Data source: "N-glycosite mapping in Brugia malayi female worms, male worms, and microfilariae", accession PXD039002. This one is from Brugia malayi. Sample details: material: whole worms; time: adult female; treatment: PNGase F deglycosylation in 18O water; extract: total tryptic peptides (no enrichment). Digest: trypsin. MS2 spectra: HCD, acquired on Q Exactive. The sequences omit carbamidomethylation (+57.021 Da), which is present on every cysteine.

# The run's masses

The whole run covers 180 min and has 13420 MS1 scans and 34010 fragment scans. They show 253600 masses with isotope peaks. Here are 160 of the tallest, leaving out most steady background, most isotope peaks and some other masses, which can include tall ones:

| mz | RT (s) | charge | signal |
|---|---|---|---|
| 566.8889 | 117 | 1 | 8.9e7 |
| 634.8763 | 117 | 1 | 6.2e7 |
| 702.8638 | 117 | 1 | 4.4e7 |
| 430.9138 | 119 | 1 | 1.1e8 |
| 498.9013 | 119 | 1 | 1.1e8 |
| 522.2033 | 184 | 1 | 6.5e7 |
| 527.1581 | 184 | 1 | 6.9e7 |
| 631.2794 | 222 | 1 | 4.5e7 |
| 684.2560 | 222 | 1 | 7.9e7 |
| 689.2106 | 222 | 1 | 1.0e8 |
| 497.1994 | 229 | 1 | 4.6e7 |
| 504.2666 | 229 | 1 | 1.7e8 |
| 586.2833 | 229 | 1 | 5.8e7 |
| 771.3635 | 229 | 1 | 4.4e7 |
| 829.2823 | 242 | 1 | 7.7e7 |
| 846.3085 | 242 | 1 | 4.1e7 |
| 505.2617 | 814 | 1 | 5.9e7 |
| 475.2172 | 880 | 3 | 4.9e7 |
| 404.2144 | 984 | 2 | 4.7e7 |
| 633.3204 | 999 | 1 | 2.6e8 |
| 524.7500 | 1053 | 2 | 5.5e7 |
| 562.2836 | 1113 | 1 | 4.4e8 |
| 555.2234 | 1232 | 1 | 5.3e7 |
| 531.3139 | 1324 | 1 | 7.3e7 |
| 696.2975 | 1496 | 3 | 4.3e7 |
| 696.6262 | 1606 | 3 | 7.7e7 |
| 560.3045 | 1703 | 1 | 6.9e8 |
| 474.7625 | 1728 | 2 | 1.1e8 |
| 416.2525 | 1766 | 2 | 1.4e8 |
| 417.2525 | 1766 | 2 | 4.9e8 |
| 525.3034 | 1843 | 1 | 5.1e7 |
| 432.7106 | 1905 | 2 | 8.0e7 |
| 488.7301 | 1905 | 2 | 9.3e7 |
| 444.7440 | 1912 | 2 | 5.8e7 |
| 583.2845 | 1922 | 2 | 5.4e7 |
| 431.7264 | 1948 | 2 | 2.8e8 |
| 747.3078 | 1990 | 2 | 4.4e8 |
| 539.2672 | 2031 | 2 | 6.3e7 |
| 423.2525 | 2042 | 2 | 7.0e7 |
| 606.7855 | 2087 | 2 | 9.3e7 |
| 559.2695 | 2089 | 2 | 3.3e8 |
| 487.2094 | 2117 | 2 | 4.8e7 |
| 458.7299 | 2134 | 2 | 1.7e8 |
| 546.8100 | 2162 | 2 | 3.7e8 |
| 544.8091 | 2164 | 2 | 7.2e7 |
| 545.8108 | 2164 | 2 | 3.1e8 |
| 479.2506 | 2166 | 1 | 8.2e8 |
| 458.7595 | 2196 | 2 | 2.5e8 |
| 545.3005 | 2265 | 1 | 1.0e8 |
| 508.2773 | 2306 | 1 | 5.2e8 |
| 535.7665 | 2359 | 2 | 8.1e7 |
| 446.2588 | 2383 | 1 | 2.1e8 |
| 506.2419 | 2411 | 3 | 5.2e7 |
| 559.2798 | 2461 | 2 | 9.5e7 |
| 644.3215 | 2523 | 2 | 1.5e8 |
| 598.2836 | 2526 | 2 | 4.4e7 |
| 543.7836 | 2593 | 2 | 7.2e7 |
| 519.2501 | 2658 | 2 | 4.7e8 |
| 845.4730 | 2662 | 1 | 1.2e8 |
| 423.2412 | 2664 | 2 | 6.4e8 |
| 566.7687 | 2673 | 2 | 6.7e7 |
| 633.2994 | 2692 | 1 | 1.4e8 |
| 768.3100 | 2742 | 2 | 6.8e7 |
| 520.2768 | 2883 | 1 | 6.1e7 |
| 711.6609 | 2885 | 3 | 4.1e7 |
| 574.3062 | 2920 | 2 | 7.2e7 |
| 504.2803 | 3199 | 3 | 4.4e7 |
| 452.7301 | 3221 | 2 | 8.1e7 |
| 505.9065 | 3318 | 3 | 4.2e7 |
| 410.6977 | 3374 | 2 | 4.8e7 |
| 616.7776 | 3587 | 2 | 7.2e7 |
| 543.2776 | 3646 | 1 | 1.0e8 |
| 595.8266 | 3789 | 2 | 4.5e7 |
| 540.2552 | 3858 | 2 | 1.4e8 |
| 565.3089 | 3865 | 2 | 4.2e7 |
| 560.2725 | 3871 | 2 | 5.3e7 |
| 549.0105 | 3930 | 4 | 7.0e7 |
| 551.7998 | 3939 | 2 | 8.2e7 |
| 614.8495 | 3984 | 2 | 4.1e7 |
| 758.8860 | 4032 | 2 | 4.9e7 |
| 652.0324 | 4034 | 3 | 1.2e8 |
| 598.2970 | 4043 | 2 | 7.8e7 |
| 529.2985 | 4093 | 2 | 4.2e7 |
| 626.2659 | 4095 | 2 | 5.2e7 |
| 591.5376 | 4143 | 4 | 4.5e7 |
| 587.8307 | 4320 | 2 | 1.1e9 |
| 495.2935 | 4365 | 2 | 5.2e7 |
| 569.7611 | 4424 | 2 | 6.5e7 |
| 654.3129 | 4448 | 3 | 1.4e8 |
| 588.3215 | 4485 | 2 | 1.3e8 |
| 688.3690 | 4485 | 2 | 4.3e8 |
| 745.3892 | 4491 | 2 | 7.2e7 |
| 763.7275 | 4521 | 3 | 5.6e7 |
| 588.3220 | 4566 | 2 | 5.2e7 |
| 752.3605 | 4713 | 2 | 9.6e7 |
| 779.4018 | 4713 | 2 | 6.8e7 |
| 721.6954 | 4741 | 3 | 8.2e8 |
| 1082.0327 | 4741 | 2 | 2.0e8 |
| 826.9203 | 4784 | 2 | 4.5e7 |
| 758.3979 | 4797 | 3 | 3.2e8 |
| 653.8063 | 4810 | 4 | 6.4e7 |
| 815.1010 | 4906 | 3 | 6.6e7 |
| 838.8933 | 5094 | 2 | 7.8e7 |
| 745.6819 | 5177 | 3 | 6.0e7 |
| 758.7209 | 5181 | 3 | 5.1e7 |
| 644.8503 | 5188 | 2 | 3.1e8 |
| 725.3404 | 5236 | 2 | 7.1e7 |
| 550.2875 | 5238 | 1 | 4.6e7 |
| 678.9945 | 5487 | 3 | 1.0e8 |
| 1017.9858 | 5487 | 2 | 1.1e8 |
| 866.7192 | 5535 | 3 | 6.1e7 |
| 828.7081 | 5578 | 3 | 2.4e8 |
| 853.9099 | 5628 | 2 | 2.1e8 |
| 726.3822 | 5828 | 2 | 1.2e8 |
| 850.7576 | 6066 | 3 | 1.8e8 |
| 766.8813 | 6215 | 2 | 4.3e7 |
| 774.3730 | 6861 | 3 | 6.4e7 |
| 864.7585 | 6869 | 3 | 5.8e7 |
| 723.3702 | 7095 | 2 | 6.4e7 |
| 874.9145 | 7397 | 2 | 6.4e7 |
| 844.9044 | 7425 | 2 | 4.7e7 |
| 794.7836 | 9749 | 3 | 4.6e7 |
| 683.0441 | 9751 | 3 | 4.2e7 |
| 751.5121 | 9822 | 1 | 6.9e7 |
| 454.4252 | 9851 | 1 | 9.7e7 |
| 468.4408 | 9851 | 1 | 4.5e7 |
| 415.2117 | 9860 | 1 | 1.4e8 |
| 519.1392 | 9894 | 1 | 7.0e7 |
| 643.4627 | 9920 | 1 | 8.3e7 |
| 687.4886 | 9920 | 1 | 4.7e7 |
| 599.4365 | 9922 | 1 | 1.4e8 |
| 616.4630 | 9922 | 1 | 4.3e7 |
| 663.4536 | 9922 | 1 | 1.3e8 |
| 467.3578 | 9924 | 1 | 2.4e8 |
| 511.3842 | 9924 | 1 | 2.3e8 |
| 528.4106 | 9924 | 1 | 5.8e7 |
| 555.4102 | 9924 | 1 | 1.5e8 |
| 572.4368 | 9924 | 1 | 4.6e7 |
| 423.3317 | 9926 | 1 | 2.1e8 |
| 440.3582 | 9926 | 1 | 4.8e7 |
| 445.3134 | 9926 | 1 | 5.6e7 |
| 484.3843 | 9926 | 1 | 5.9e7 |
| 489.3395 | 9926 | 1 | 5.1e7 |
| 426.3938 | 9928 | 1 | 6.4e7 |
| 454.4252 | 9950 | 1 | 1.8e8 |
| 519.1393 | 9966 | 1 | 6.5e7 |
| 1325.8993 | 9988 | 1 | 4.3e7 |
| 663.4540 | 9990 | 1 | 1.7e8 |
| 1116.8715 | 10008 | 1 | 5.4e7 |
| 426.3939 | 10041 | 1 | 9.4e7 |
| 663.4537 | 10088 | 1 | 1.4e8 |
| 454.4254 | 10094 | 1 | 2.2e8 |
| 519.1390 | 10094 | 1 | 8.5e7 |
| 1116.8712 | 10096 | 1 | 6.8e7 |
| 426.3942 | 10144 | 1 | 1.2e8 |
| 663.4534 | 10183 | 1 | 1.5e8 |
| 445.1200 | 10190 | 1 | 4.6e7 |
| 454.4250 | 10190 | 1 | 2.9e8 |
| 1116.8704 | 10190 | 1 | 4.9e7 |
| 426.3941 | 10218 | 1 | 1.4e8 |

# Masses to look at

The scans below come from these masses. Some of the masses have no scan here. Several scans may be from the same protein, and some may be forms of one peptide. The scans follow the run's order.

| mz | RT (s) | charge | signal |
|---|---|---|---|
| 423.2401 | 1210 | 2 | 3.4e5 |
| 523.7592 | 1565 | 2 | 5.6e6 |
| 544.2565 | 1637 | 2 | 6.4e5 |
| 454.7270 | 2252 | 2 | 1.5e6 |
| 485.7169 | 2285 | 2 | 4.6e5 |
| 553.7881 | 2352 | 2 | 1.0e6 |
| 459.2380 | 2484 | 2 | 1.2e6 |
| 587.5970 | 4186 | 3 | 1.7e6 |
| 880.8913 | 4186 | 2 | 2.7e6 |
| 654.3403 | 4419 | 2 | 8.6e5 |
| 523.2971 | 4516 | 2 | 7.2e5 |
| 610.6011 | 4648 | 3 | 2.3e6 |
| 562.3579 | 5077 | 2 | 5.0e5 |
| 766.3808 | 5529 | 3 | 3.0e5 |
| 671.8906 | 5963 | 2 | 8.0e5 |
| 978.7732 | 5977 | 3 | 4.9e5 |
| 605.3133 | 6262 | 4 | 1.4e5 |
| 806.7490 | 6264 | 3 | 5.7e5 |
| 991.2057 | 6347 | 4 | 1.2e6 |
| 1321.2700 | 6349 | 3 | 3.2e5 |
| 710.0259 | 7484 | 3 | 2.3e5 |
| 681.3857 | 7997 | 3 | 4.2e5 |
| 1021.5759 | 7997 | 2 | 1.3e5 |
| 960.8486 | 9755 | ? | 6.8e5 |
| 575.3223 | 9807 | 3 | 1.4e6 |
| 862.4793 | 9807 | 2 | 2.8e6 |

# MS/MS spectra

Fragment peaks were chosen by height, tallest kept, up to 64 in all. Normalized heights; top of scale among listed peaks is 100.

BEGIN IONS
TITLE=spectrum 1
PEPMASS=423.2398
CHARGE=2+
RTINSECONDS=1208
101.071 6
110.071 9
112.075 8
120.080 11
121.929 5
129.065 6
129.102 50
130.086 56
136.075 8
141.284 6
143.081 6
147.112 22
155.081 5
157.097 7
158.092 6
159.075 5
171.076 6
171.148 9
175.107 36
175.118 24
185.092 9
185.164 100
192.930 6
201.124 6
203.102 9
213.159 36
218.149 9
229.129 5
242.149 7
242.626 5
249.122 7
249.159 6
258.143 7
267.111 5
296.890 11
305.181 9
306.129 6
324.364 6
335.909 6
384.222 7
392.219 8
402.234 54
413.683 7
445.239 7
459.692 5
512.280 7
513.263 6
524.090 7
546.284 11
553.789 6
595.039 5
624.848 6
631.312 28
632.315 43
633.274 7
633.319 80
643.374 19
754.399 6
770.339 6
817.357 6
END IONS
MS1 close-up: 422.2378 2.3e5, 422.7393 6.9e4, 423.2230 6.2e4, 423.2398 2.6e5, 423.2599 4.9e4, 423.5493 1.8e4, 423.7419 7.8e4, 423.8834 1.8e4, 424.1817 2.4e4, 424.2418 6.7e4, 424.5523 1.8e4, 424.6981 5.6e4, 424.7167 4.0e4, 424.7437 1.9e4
Peaks accounted for: 147.112 [y1 +K] | 218.149 [y2 +A] | 305.181 [y3 +S] | 402.234 [y4 +P] | 643.374 [y6 +LQ] | 203.102 [b2 +TT] | 129.102 [y1-H2O] | 130.086 [y1-NH3] | 201.124 [y2-NH3] | 384.222 [y4-H2O] | 512.280 [y5-H2O] | 513.263 [y5-NH3] | 185.092 [b2-H2O] | 175.107 [a2] | 101.071 [imm Q]
Candidates:
1) TTLQPSAK (0.98)
Source protein: peroxidase (bma-mlt-7, A0A0H5SIB9)

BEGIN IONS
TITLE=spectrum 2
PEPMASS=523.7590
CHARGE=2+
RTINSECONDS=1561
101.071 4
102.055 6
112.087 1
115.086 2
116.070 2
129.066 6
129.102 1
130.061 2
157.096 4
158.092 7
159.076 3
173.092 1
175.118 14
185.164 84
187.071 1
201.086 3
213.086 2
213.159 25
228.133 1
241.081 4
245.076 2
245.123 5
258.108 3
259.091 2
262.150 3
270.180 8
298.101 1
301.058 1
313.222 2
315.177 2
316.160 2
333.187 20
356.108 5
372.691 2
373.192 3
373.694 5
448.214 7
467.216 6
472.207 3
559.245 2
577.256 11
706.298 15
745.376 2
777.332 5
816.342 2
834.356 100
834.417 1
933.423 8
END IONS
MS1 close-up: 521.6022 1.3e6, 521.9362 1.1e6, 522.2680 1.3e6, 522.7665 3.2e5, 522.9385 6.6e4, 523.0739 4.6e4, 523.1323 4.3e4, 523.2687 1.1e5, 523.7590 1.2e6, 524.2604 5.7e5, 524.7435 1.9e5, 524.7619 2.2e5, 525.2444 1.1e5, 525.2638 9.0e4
Peaks accounted for: 175.118 [y1 +R] | 262.150 [y2 +S] | 333.187 [y3 +A] | 448.214 [y4 +D] | 577.256 [y5 +E] | 706.298 [y6 +E] | 777.332 [y7 +A] | 834.356 [y8 +G] | 933.423 [y9 +V] | 467.216 [y9^2] | 213.159 [b2 +LV] | 270.180 [b3 +G] | 158.092 [y1-NH3] | 245.123 [y2-NH3] | 315.177 [y3-H2O] | 316.160 [y3-NH3] | 559.245 [y5-H2O] | 816.342 [y8-H2O] | 185.164 [a2] | 101.071 [GA-CO internal] | 129.066 [GA internal] | 129.102 [VG-CO internal] | 157.096 [VG internal] | 159.076 [AS internal] | 173.092 [AE-CO internal] | 187.071 [DA internal] | 201.086 [AE internal] | 228.133 [VGA internal] | 241.081 [EE-H2O internal] | 245.076 [ED internal] | 258.108 [GAE internal] | 259.091 [EE internal] | 102.055 [imm E] | 112.087 [imm R-NH3]
Candidates:
1) LVGAEEDASR (0.99)
Source protein: Heat shock protein 90 (bma-hsp-90, A0A0H5S7Y7)

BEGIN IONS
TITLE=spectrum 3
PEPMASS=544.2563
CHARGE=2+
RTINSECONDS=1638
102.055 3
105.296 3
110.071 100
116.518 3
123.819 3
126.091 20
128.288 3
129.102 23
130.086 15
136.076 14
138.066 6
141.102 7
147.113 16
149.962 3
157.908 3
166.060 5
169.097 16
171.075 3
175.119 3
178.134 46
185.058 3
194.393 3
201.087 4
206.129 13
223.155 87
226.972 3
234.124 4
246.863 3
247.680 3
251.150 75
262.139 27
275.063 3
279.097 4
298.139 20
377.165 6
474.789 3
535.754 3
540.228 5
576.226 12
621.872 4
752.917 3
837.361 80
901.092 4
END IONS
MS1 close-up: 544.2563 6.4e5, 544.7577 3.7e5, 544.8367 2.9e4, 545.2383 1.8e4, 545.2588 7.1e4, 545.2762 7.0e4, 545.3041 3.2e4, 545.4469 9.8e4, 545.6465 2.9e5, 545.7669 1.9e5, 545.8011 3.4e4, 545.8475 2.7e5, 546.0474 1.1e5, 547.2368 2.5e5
Peaks accounted for: 147.113 [y1 +K] | 262.139 [y2 +D] | 377.165 [y3 +D] | 540.228 [y4 +Y] | 837.361 [y7 +PAE] | 251.150 [b2 +HL] | 129.102 [y1-H2O] | 130.086 [y1-NH3] | 223.155 [a2] | 141.102 [PA-CO internal] | 169.097 [PA internal] | 201.087 [AE internal] | 279.097 [YD internal] | 298.139 [PAE internal] | 576.226 [PAEYD internal] | 102.055 [imm E] | 110.071 [imm H] | 136.076 [imm Y]
Candidates:
1) HLPAEYDDK (0.99)
Source protein: peroxidase (bma-mlt-7, A0A0H5SIB9)

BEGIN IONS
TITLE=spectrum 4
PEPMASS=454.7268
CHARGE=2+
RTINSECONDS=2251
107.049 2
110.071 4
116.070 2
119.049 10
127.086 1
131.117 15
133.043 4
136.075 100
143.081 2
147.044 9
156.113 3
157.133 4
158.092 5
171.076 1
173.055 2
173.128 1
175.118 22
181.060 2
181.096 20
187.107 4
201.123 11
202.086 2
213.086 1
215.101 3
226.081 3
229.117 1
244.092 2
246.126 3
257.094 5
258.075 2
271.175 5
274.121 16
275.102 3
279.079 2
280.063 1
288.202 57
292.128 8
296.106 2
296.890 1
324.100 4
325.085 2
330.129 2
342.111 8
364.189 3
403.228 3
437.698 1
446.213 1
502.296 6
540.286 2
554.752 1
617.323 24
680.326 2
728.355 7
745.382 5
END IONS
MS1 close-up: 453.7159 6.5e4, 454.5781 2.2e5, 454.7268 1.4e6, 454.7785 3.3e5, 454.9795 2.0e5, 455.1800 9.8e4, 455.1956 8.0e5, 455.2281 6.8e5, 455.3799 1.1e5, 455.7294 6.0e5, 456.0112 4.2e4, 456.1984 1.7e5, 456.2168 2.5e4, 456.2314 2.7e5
Peaks accounted for: 175.118 [y1 +R] | 288.202 [y2 +I] | 403.228 [y3 +D] | 502.296 [y4 +V] | 617.323 [y5 +D] | 745.382 [y6 +Q] | 292.128 [b2 +YQ] | 158.092 [y1-NH3] | 271.175 [y2-NH3] | 728.355 [y6-NH3] | 364.189 [y6-H2O^2] | 274.121 [b2-H2O] | 275.102 [b2-NH3] | 446.213 [precursor-NH3^2] | 187.107 [DV-CO internal] | 201.123 [DI-CO internal] | 215.101 [DV internal] | 229.117 [DI internal] | 244.092 [QD internal] | 330.129 [DVD internal] | 136.075 [imm Y]
Candidates:
1) YQDVDIR (0.99)
Source protein: Small ribosomal subunit protein uS9 (bma-rps-16, A0A0J9XMG4)

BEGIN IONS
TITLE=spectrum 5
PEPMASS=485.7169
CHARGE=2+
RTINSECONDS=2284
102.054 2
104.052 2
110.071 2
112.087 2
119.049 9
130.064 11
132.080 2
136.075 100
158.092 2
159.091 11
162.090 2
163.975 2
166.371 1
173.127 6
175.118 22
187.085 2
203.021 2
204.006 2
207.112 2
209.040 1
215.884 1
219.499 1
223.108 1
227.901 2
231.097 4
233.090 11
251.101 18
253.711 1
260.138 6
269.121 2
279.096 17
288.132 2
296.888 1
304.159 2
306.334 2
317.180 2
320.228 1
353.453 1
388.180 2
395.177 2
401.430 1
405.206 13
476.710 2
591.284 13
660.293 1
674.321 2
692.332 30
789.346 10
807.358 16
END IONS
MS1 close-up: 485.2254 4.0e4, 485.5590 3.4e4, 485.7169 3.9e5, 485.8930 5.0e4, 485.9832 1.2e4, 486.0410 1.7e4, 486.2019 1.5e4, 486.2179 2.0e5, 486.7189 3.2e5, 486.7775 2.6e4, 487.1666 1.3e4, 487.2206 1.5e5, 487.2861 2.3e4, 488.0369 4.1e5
Peaks accounted for: 175.118 [y1 +R] | 304.159 [y2 +E] | 405.206 [y3 +T] | 591.284 [y4 +W] | 692.332 [y5 +T] | 807.358 [y6 +D] | 279.096 [b2 +YD] | 158.092 [y1-NH3] | 388.180 [y3-NH3] | 674.321 [y5-H2O] | 789.346 [y6-H2O] | 395.177 [y6-H2O^2] | 251.101 [a2] | 476.710 [precursor-H2O^2] | 231.097 [TE internal] | 260.138 [TW-CO internal] | 288.132 [TW internal] | 102.054 [imm E] | 112.087 [imm R-NH3] | 136.075 [imm Y] | 159.091 [imm W]
Candidates:
1) YDTWTER (0.99)
Source protein: Signal peptidase complex subunit 2 (bma-spcs-2, A0A0J9Y180)

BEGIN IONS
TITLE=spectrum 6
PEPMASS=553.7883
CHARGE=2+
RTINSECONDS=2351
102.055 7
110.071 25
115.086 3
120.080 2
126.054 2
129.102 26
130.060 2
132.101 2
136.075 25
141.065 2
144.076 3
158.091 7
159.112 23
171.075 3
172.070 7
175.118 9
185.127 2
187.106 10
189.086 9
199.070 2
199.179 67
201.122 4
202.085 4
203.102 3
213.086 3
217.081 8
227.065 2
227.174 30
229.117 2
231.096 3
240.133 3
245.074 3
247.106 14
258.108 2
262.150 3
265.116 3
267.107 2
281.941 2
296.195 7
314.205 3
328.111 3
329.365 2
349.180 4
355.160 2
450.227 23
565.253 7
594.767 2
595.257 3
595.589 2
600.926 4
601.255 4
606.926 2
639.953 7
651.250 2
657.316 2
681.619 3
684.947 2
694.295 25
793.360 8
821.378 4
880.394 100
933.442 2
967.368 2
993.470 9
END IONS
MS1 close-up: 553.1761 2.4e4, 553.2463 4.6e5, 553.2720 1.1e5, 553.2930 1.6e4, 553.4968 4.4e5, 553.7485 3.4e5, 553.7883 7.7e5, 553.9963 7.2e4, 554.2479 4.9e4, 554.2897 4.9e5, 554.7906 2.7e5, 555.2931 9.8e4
Peaks accounted for: 175.118 [y1 +R] | 262.150 [y2 +S] | 349.180 [y3 +S] | 450.227 [y4 +T] | 565.253 [y5 +D] | 694.295 [y6 +E] | 793.360 [y7 +V] | 880.394 [y8 +S] | 993.470 [y9 +I] | 227.174 [b2 +II] | 314.205 [b3 +S] | 158.091 [y1-NH3] | 296.195 [b3-H2O] | 199.179 [a2] | 159.112 [SV-CO internal] | 171.075 [TS-H2O internal] | 187.106 [SV internal] | 189.086 [TS internal] | 199.070 [DT-H2O internal] | 201.122 [IS internal] | 217.081 [DT internal] | 227.065 [ED-H2O internal] | 229.117 [VE internal] | 245.074 [ED internal] | 102.055 [imm E]
Candidates:
1) IISVEDTSSR (0.99)
Source protein: peroxidase (bma-mlt-7, A0A0H5SIB9)

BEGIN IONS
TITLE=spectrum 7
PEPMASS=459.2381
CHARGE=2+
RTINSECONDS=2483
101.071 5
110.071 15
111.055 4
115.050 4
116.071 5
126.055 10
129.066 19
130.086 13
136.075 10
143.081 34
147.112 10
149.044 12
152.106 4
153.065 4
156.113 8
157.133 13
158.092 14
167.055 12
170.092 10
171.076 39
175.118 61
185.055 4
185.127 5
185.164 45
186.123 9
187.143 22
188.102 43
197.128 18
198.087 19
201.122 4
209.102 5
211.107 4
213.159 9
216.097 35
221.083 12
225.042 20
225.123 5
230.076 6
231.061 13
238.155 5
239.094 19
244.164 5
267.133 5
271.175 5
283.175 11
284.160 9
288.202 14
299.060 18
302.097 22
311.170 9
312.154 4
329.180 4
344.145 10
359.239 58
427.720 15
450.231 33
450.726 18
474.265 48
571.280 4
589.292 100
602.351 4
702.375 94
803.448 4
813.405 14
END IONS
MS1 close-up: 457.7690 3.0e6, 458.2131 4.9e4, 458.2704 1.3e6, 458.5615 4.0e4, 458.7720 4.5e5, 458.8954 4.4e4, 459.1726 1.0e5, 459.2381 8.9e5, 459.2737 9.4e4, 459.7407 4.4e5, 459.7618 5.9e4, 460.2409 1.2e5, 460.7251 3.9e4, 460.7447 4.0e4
Peaks accounted for: 175.118 [y1 +R] | 288.202 [y2 +I] | 359.239 [y3 +A] | 474.265 [y4 +D] | 589.292 [y5 +D] | 702.375 [y6 +I] | 216.097 [b2 +NT] | 329.180 [b3 +I] | 158.092 [y1-NH3] | 271.175 [y2-NH3] | 571.280 [y5-H2O] | 198.087 [b2-H2O] | 311.170 [b3-H2O] | 312.154 [b3-NH3] | 188.102 [a2] | 450.231 [precursor-H2O^2] | 450.726 [precursor-NH3^2] | 157.133 [AI-CO internal] | 185.127 [AI internal] | 231.061 [DD internal] | 302.097 [DDA internal] | 344.145 [IDD internal]
Candidates:
1) NTIDDAIR (0.99)
Source protein: Signal peptidase complex subunit 2 (bma-spcs-2, A0A0J9Y180)

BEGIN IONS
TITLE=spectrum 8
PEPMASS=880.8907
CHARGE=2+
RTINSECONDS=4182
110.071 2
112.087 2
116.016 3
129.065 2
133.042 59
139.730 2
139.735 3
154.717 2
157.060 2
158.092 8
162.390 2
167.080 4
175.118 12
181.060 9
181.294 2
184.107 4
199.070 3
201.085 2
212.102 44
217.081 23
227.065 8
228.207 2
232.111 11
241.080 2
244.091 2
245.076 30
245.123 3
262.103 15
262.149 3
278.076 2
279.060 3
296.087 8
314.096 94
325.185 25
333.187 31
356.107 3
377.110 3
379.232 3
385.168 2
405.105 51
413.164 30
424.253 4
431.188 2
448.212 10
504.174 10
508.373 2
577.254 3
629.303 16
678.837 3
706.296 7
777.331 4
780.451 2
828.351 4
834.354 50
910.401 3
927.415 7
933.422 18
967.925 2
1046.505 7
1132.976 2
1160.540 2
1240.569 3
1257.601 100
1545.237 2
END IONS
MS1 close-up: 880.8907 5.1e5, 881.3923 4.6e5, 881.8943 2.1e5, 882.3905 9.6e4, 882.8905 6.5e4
Compared with scan 2, this peptide measures about 714.26 Da heavier. Recurring here: that scan's y2, y3, y4, y5, y6, y7, y8 and y9. Shifted by that mass: that scan's b2 to 927.415 (b8 here).
Peaks accounted for: 175.118 [y1 +R] | 262.149 [y2 +S] | 333.187 [y3 +A] | 448.212 [y4 +D] | 577.254 [y5 +E] | 706.296 [y6 +E] | 777.331 [y7 +A] | 834.354 [y8 +G] | 933.422 [y9 +V] | 1046.505 [y10 +L] | 1160.540 [y11 +N] | 1257.601 [y12 +P] | 629.303 [y12^2] | 678.837 [y13^2 +V] | 245.076 [b2 +DE] | 405.105 [b3 +C] | 504.174 [b4 +V] | 828.351 [b7 +PNL] | 927.415 [b8 +V] | 158.092 [y1-NH3] | 245.123 [y2-NH3] | 431.188 [y4-NH3] | 1240.569 [y12-NH3] | 227.065 [b2-H2O] | 217.081 [a2] | 377.110 [a3] | 129.065 [GA internal] | 184.107 [PN-CO internal] | 201.085 [AE internal] | 212.102 [PN internal] | 325.185 [PNL internal] | 424.253 [VPNL internal] | 112.087 [imm R-NH3] | 133.042 [imm C(cam)]
Candidates:
1) DECVPNLVGAEEDASR (0.99)
Source protein: Heat shock protein 90 (bma-hsp-90, A0A0H5S7Y7)

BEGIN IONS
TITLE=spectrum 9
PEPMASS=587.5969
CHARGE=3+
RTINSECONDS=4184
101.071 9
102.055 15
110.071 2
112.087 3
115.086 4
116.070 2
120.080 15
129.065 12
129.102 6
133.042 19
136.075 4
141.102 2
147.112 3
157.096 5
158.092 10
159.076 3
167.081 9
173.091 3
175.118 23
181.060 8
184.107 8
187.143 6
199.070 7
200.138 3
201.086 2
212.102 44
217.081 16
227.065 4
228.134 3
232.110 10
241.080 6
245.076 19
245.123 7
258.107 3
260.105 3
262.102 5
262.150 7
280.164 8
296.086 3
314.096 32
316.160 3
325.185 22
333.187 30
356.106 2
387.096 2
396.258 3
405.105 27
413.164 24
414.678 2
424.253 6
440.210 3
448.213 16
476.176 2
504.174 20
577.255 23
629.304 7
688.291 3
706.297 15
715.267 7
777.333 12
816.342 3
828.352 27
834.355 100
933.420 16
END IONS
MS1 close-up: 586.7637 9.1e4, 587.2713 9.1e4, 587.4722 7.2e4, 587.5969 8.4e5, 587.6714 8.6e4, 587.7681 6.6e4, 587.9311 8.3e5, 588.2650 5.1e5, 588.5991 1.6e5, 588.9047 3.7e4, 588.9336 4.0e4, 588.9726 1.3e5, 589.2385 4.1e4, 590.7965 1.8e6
The same neutral mass as scan 8, in a different charge state and at about the same time. Recurring here: that scan's y3, y4, y5, y6, y7, y8, y9 and y12^2.
Peaks accounted for: 175.118 [y1 +R] | 262.150 [y2 +S] | 333.187 [y3 +A] | 448.213 [y4 +D] | 577.255 [y5 +E] | 706.297 [y6 +E] | 777.333 [y7 +A] | 834.355 [y8 +G] | 933.420 [y9 +V] | 629.304 [y12^2 +PNL] | 245.076 [b2 +DE] | 405.105 [b3 +C] | 504.174 [b4 +V] | 715.267 [b6 +PN] | 828.352 [b7 +L] | 158.092 [y1-NH3] | 245.123 [y2-NH3] | 316.160 [y3-NH3] | 688.291 [y6-H2O] | 816.342 [y8-H2O] | 227.065 [b2-H2O] | 387.096 [b3-H2O] | 217.081 [a2] | 476.176 [a4] | 101.071 [GA-CO internal] | 129.065 [GA internal] | 129.102 [VG-CO internal] | 157.096 [VG internal] | 159.076 [AS internal] | 173.091 [AE-CO internal] | 184.107 [PN-CO internal] | 200.138 [NL-CO internal] | 201.086 [AE internal] | 212.102 [PN internal] | 228.134 [NL internal] | 232.110 [CV-CO internal] | 258.107 [GAE internal] | 260.105 [CV internal] | 325.185 [PNL internal] | 424.253 [VPNL internal] | 102.055 [imm E] | 112.087 [imm R-NH3] | 133.042 [imm C(cam)]
Candidates:
1) DECVPNLVGAEEDASR (0.99)
Source protein: Heat shock protein 90 (bma-hsp-90, A0A0H5S7Y7)

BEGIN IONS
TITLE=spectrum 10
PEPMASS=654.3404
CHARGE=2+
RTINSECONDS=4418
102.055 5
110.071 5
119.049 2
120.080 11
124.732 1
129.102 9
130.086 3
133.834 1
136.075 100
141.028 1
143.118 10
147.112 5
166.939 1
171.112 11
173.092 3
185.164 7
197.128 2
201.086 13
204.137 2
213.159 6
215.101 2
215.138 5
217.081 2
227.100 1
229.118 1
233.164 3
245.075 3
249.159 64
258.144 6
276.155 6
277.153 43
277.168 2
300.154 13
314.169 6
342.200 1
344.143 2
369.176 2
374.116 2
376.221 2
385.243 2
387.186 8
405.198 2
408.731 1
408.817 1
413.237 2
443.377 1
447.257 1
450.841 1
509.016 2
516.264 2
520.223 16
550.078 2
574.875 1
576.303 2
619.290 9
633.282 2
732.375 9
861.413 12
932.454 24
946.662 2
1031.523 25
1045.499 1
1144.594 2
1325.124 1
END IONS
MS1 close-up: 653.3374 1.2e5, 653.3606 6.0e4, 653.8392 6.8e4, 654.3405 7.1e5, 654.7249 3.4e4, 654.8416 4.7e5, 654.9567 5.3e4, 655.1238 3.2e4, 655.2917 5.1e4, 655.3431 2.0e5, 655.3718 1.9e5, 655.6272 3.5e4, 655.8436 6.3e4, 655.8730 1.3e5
Peaks accounted for: 147.112 [y1 +K] | 276.155 [y2 +E] | 405.198 [y3 +E] | 520.223 [y4 +D] | 619.290 [y5 +V] | 732.375 [y6 +I] | 861.413 [y7 +E] | 932.454 [y8 +A] | 1031.523 [y9 +V] | 516.264 [y9^2] | 1144.594 [y10 +L] | 277.153 [b2 +YL] | 376.221 [b3 +V] | 447.257 [b4 +A] | 576.303 [b5 +E] | 129.102 [y1-H2O] | 130.086 [y1-NH3] | 258.144 [y2-H2O] | 387.186 [y3-H2O] | 249.159 [a2] | 143.118 [VA-CO internal] | 171.112 [VA internal] | 173.092 [AE-CO internal] | 185.164 [LV-CO internal] | 201.086 [AE internal] | 213.159 [LV internal] | 215.101 [VD internal] | 217.081 [DE-CO internal] | 245.075 [DE internal] | 300.154 [VAE internal] | 314.169 [AEI internal] | 342.200 [EIV internal] | 344.143 [VDE internal] | 374.116 [DEE internal] | 413.237 [LVAE internal] | 102.055 [imm E] | 136.075 [imm Y]
Candidates:
1) YLVAEIVDEEK (0.99)
Source protein: Cytochrome b5 (A0A7I4KE15)

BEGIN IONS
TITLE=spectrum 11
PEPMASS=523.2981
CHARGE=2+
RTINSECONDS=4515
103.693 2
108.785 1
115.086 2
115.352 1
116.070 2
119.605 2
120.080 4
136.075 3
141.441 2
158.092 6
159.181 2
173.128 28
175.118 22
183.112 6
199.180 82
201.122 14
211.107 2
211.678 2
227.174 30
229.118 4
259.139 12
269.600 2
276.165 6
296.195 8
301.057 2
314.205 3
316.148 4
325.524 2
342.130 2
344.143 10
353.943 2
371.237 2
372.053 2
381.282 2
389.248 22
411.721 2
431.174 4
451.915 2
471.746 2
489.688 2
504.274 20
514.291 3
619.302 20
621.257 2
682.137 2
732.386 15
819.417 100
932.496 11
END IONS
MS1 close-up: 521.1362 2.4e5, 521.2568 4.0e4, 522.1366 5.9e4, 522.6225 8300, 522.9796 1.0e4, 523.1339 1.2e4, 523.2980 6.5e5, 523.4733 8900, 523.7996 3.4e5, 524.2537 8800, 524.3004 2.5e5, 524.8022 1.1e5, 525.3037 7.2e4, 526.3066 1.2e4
Peaks accounted for: 175.118 [y1 +R] | 276.165 [y2 +T] | 389.248 [y3 +I] | 504.274 [y4 +D] | 619.302 [y5 +D] | 732.386 [y6 +I] | 819.417 [y7 +S] | 932.496 [y8 +L] | 227.174 [b2 +LL] | 314.205 [b3 +S] | 158.092 [y1-NH3] | 259.139 [y2-NH3] | 371.237 [y3-H2O] | 296.195 [b3-H2O] | 199.180 [a2] | 514.291 [precursor-H2O^2] | 173.128 [LS-CO internal] | 183.112 [LS-H2O internal] | 201.122 [LS internal] | 229.118 [ID internal] | 316.148 [SID internal] | 344.143 [IDD internal] | 431.174 [SIDD internal]
Candidates:
1) LLSIDDITR (0.99)
Source protein: peroxidase (bma-mlt-7, A0A0H5SIB9)

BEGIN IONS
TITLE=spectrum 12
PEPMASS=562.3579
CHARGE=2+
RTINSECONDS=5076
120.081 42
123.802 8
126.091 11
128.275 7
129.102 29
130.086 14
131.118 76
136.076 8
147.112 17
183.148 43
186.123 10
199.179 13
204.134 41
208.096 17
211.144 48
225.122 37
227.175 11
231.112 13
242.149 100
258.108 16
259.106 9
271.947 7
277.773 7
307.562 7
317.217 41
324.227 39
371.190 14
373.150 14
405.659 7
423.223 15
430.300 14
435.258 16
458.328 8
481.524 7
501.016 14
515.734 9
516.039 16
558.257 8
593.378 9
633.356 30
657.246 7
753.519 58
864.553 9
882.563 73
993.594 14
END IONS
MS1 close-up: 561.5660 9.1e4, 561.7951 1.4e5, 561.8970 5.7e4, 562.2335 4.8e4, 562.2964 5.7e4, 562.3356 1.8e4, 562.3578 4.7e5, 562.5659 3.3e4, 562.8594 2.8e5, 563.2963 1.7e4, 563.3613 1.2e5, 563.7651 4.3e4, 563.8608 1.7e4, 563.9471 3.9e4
Peaks accounted for: 147.112 [y1 +K] | 204.134 [y2 +G] | 317.217 [y3 +L] | 430.300 [y4 +I] | 753.519 [y7 +PLL] | 882.563 [y8 +E] | 242.149 [b2 +LQ] | 371.190 [b3 +E] | 129.102 [y1-H2O] | 130.086 [y1-NH3] | 186.123 [y2-H2O] | 864.553 [y8-H2O] | 993.594 [y9-NH3] | 225.122 [b2-NH3] | 183.148 [PL-CO internal] | 199.179 [LL-CO internal] | 211.144 [PL internal] | 227.175 [LL internal] | 258.108 [QE internal] | 324.227 [PLL internal]
Candidates:
1) LQEPLLILGK (0.99)
Source protein: Small ribosomal subunit protein uS9 (bma-rps-16, A0A0J9XMG4)

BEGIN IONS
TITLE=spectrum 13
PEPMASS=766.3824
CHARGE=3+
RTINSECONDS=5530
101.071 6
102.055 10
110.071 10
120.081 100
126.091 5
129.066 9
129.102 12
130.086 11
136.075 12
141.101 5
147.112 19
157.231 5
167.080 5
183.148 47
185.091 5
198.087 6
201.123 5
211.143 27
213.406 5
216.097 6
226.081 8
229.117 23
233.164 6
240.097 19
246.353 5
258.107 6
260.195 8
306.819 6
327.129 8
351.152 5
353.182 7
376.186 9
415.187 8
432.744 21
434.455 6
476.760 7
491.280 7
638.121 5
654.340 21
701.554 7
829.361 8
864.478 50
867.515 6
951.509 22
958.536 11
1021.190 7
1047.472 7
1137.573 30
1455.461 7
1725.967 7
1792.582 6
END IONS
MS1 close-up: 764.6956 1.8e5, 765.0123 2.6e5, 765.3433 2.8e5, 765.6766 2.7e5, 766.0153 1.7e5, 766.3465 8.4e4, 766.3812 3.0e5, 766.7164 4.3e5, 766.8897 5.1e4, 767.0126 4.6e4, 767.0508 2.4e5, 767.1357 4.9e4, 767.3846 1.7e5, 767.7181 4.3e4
Peaks accounted for: 147.112 [y1 +K] | 260.195 [y2 +L] | 491.280 [y5 +GSS] | 654.340 [y6 +Y] | 864.478 [y8 +PL] | 432.744 [y8^2] | 951.509 [y9 +S] | 1137.573 [y11 +DA] | 258.107 [b2 +EQ] | 829.361 [b7] | 1047.472 [b9 +AF] | 129.102 [y1-H2O] | 130.086 [y1-NH3] | 240.097 [b2-H2O] | 353.182 [b3-H2O] | 102.055 [a1] | 167.080 [SP-H2O internal] | 183.148 [PL-CO internal] | 185.091 [SP internal] | 198.087 [NT-H2O internal] | 201.123 [SL internal] | 211.143 [PL internal] | 216.097 [NT internal] | 229.117 [ID internal] | 376.186 [FID internal] | 101.071 [imm Q] | 120.081 [imm F] | 136.075 [imm Y]
Candidates:
1) EQLNENTAFIDASPLYGSSLK (0.99)
Source protein: peroxidase (bma-mlt-7, A0A0H5SIB9)

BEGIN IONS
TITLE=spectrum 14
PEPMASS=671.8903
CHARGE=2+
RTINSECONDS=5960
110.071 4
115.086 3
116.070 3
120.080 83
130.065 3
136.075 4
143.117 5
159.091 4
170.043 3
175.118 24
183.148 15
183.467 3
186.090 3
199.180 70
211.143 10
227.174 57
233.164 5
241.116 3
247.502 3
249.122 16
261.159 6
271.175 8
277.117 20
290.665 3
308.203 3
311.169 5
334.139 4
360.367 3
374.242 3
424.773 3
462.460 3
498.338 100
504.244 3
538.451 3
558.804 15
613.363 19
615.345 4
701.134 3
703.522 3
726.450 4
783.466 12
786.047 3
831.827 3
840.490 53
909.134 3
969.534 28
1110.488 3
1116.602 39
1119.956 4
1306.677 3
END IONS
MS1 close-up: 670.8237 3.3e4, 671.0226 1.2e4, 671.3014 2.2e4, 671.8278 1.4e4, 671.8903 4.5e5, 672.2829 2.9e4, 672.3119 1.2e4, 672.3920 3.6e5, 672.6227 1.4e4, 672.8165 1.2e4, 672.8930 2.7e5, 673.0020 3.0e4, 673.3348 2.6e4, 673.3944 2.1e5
Peaks accounted for: 175.118 [y1 +R] | 498.338 [y4 +PIL] | 613.363 [y5 +D] | 726.450 [y6 +I] | 783.466 [y7 +G] | 840.490 [y8 +G] | 969.534 [y9 +E] | 1116.602 [y10 +F] | 558.804 [y10^2] | 615.345 [y11^2 +L] | 227.174 [b2 +IL] | 374.242 [b3 +F] | 271.175 [y2-NH3] | 199.180 [a2] | 183.148 [PI-CO internal] | 211.143 [PI internal] | 233.164 [LF-CO internal] | 249.122 [FE-CO internal] | 261.159 [LF internal] | 277.117 [FE internal] | 334.139 [FEG internal] | 120.080 [imm F]
Candidates:
1) ILFEGGIDPILR (0.99)
Source protein: peroxidase (bma-mlt-7, A0A0H5SIB9)

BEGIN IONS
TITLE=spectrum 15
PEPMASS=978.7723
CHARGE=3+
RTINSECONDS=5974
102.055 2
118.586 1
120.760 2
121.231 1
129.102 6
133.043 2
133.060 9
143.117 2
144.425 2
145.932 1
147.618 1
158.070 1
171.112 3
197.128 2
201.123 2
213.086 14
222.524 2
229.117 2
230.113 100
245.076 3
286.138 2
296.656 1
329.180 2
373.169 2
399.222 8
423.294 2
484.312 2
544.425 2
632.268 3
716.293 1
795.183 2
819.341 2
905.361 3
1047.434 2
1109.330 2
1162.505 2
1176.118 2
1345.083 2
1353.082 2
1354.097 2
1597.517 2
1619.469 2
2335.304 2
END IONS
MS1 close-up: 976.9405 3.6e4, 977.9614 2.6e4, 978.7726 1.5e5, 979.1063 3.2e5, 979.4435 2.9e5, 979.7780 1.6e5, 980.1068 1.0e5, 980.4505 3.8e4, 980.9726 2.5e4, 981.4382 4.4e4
Peaks accounted for: 133.060 [y1 +N] | 230.113 [y2 +P] | 329.180 [y3 +V] | 1047.434 [y9] | 171.112 [b2 +LG] | 399.222 [b4 +LD] | 213.086 [y2-NH3] | 143.117 [a2] | 197.128 [VP internal] | 201.123 [LD-CO internal] | 229.117 [LD internal] | 245.076 [ED internal] | 286.138 [GLD internal] | 373.169 [EKD internal] | 102.055 [imm E] | 133.043 [imm C(cam)]
Candidates:
1) LGLDITEDEEDEAIASVSGEKDECVPN (0.60)
2) other (0.40)
Source protein: Heat shock protein 90 (bma-hsp-90, A0A0H5S7Y7), if the peptide is right

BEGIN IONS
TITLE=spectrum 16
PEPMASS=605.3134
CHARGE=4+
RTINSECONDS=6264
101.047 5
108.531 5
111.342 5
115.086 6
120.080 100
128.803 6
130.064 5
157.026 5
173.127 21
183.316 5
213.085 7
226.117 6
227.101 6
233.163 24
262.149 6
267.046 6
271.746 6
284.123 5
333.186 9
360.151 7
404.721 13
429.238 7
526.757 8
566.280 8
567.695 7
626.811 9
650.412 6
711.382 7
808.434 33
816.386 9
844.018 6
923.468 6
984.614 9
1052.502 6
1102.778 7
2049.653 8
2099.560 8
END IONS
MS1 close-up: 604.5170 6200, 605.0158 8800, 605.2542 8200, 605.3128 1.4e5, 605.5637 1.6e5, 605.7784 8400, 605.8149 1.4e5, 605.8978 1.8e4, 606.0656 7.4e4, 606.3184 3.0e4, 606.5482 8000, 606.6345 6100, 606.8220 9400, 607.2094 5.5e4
Peaks accounted for: 262.149 [y2 +SR] | 333.186 [y3 +A] | 711.382 [y6 +QLH] | 808.434 [y7 +P] | 404.721 [y7^2] | 923.468 [y8 +D] | 1052.502 [y9 +E] | 526.757 [y9^2] | 626.811 [y11^2 +SL] | 233.163 [a2] | 213.085 [DP internal] | 226.117 [PQ internal] | 120.080 [imm F]
Candidates:
1) LFETALLSSGFSLEDPQLHASR (0.90)
Source protein: Heat shock protein 90 (bma-hsp-90, A0A0H5S7Y7)

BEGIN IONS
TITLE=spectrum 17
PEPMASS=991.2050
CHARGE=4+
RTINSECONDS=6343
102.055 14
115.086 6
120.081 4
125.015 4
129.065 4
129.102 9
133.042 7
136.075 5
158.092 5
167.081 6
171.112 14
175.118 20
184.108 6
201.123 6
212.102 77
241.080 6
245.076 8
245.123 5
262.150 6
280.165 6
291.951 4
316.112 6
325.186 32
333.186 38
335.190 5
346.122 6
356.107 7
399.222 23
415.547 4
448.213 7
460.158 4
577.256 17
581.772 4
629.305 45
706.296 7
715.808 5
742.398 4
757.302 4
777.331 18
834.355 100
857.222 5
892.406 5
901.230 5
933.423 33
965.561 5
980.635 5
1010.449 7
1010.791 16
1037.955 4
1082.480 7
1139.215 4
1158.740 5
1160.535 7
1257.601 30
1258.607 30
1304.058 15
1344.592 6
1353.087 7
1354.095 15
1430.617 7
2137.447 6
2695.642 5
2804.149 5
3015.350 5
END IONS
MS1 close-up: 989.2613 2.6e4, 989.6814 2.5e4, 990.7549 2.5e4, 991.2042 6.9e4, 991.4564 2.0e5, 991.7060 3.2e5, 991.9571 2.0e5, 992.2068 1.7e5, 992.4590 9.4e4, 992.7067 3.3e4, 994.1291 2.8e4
Against scan 9, the neutral mass is about 2201.02 Da heavier. Recurring here: that scan's y3, y4, y5, y6, y7, y8, y9 and y12^2.
Peaks accounted for: 175.118 [y1 +R] | 262.150 [y2 +S] | 333.186 [y3 +A] | 448.213 [y4 +D] | 577.256 [y5 +E] | 706.296 [y6 +E] | 777.331 [y7 +A] | 834.355 [y8 +G] | 933.423 [y9 +V] | 1257.601 [y12 +PNL] | 629.305 [y12^2] | 171.112 [b2 +LG] | 399.222 [b4 +LD] | 742.398 [b7 +ITE] | 1430.617 [b13] | 1353.087 [b25^2] | 158.092 [y1-NH3] | 245.123 [y2-NH3] | 1344.592 [b25-NH3^2] | 129.065 [GA internal] | 184.108 [PN-CO internal] | 212.102 [PN internal] | 245.076 [ED internal] | 316.112 [DEA internal] | 325.186 [PNL internal] | 346.122 [TED internal] | 102.055 [imm E] | 133.042 [imm C(cam)] | 1258.607 [y12 iso1]
Candidates:
1) LGLDITEDEEDEAIASVSGEKDECVPNLVGAEEDASR (0.90)
Source protein: Heat shock protein 90 (bma-hsp-90, A0A0H5S7Y7)

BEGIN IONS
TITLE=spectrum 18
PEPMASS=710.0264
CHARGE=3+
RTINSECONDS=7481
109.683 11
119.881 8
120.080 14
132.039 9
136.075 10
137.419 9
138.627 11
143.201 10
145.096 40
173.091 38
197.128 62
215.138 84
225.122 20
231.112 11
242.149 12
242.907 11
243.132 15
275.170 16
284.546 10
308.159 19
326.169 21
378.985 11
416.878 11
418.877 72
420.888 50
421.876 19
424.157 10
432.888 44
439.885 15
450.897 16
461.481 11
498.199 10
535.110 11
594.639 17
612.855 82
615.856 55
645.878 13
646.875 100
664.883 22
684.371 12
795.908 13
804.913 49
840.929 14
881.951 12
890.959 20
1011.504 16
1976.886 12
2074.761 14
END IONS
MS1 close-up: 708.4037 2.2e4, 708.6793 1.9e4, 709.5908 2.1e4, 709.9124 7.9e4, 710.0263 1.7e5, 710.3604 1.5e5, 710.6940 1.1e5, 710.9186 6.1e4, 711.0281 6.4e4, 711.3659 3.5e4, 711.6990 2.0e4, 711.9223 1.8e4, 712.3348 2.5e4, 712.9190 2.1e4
Peaks accounted for: none made
Candidates: unknown

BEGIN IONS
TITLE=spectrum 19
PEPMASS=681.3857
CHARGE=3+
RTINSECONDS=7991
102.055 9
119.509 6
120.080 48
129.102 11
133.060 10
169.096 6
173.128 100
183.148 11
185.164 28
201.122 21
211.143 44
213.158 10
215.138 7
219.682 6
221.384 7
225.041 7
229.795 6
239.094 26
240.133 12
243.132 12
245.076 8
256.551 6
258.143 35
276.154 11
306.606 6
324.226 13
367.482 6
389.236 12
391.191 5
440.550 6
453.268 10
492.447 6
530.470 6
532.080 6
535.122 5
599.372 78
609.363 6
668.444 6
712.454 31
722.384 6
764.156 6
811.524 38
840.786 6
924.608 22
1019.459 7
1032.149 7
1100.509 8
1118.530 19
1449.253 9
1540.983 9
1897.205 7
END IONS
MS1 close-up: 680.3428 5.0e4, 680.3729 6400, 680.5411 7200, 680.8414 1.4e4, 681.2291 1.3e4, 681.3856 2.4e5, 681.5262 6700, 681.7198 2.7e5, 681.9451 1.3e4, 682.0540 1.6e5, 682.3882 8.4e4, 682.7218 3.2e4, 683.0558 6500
Peaks accounted for: 276.154 [y2 +EK] | 389.236 [y3 +L] | 599.372 [y5 +PL] | 712.454 [y6 +L] | 811.524 [y7 +V] | 924.608 [y8 +I] | 201.122 [b2 +SI] | 258.143 [b3 +G] | 1019.459 [b10] | 1118.530 [b11 +V] | 129.102 [y1-H2O] | 240.133 [b3-H2O] | 173.128 [a2] | 183.148 [LP-CO internal] | 185.164 [VI-CO internal] | 211.143 [LP internal] | 213.158 [VI internal] | 215.138 [LE-CO internal] | 243.132 [LE internal] | 245.076 [DE internal] | 324.226 [LPL internal] | 453.268 [PLLE internal] | 102.055 [imm E] | 120.080 [imm F]
Candidates:
1) SIGAFIDEEGVIVLPLLEK (0.99)
Source protein: Signal peptidase complex subunit 2 (bma-spcs-2, A0A0J9Y180)

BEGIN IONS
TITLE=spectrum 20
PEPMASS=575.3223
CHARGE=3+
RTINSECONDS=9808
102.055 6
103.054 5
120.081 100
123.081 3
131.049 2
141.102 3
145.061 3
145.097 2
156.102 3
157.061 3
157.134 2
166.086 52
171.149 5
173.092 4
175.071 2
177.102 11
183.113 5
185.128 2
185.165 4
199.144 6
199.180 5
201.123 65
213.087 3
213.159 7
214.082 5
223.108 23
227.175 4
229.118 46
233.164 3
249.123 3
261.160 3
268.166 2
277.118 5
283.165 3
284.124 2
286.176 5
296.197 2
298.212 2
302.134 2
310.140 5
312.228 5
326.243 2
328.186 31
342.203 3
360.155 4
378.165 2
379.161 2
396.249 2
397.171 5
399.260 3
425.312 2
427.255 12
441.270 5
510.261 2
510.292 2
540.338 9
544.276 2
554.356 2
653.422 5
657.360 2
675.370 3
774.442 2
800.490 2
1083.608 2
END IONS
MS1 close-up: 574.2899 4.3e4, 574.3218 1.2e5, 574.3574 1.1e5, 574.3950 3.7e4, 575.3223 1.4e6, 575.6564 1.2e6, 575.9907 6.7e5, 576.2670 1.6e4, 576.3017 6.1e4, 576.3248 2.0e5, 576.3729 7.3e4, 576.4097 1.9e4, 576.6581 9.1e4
Peaks accounted for: 166.086 [y1 +F] | 223.108 [y2 +G] | 310.140 [y3 +S] | 397.171 [y4 +S] | 229.118 [b2 +DL] | 328.186 [b3 +V] | 427.255 [b4 +V] | 540.338 [b5 +L] | 653.422 [b6 +L] | 800.490 [b7 +F] | 379.161 [y4-H2O] | 1083.608 [b10-H2O] | 201.123 [a2] | 399.260 [a4] | 145.061 [SG internal] | 145.097 [TA-CO internal] | 157.061 [SS-H2O internal] | 157.134 [AL-CO internal] | 171.149 [VV-CO internal] | 173.092 [TA internal] | 175.071 [SS internal] | 185.128 [AL internal] | 185.165 [LV-CO internal] | 199.144 [VV internal] | 199.180 [LL-CO internal] | 213.159 [LV internal] | 227.175 [LL internal] | 233.164 [LF-CO internal] | 249.123 [FE-CO internal] | 261.160 [LF internal] | 268.166 [TAL-H2O internal] | 277.118 [FE internal] | 284.124 [ETA-H2O internal] | 286.176 [TAL internal] | 298.212 [ALL internal] | 302.134 [ETA internal] | 312.228 [LVV internal] | 326.243 [VLL internal] | 360.155 [FET-H2O internal] | 378.165 [FET internal] | 425.312 [LVVL internal] | 102.055 [imm E] | 120.081 [imm F]
Candidates:
1) DLVVLLFETALLSSGF (0.99)
Source protein: Heat shock protein 90 (bma-hsp-90, A0A0H5S7Y7)

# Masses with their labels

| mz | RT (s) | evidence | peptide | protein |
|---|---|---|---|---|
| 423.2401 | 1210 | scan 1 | TTLQPSAK | bma-mlt-7 |
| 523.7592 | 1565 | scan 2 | LVGAEEDASR | bma-hsp-90 |
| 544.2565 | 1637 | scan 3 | HLPAEYDDK | bma-mlt-7 |
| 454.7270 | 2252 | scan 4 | YQDVDIR | bma-rps-16 |
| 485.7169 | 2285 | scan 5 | YDTWTER | bma-spcs-2 |
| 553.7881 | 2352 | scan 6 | IISVEDTSSR | bma-mlt-7 |
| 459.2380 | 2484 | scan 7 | NTIDDAIR | bma-spcs-2 |
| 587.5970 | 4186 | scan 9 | DECVPNLVGAEEDASR | bma-hsp-90 |
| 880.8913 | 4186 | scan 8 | DECVPNLVGAEEDASR | bma-hsp-90 |
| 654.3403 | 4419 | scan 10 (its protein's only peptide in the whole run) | YLVAEIVDEEK | Cytochrome b5 (A0A7I4KE15) (rests on one peptide) |
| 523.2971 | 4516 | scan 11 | LLSIDDITR | bma-mlt-7 |
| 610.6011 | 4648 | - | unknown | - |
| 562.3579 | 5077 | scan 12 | LQEPLLILGK | bma-rps-16 |
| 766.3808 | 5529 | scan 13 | EQLNENTAFIDASPLYGSSLK | bma-mlt-7 |
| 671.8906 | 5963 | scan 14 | ILFEGGIDPILR | bma-mlt-7 |
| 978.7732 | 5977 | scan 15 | LGLDITEDEEDEAIASVSGEKDECVPN (uncertain) | bma-hsp-90, if the peptide is right |
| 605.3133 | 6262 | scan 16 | LFETALLSSGFSLEDPQLHASR | bma-hsp-90 |
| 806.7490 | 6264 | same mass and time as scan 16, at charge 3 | LFETALLSSGFSLEDPQLHASR | bma-hsp-90 |
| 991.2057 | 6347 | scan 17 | LGLDITEDEEDEAIASVSGEKDECVPNLVGAEEDASR | bma-hsp-90 |
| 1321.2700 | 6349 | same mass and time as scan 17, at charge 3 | LGLDITEDEEDEAIASVSGEKDECVPNLVGAEEDASR | bma-hsp-90 |
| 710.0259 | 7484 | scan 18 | unknown | - |
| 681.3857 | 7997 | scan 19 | SIGAFIDEEGVIVLPLLEK | bma-spcs-2 |
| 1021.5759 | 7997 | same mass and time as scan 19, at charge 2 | SIGAFIDEEGVIVLPLLEK | bma-spcs-2 |
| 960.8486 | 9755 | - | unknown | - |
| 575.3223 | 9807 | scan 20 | DLVVLLFETALLSSGF | bma-hsp-90 |
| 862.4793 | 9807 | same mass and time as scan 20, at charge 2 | DLVVLLFETALLSSGF | bma-hsp-90 |

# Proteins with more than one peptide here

- Scans 1, 3, 6, 11, 13 and 14: 6 peptides of peroxidase (bma-mlt-7, A0A0H5SIB9). These scans cover residues 130-139, 141-149, 199-207, 259-266, 316-336 and 514-525 of its 710 residues.
- Scans 2, 8, 9, 16, 17 and 20: 5 peptides of Heat shock protein 90 (bma-hsp-90, A0A0H5S7Y7). These scans cover residues 643-669 and 676-712 of its 717 residues. Scan 15 may belong here too.
- Scans 4 and 12: 2 peptides of Small ribosomal subunit protein uS9 (bma-rps-16, A0A0J9XMG4). These scans cover residues 48-57 and 60-66 of its 143 residues.
- Scans 5, 7 and 19: 3 peptides of Signal peptidase complex subunit 2 (bma-spcs-2, A0A0J9Y180). These scans cover residues 35-42, 49-55 and 168-186 of its 200 residues.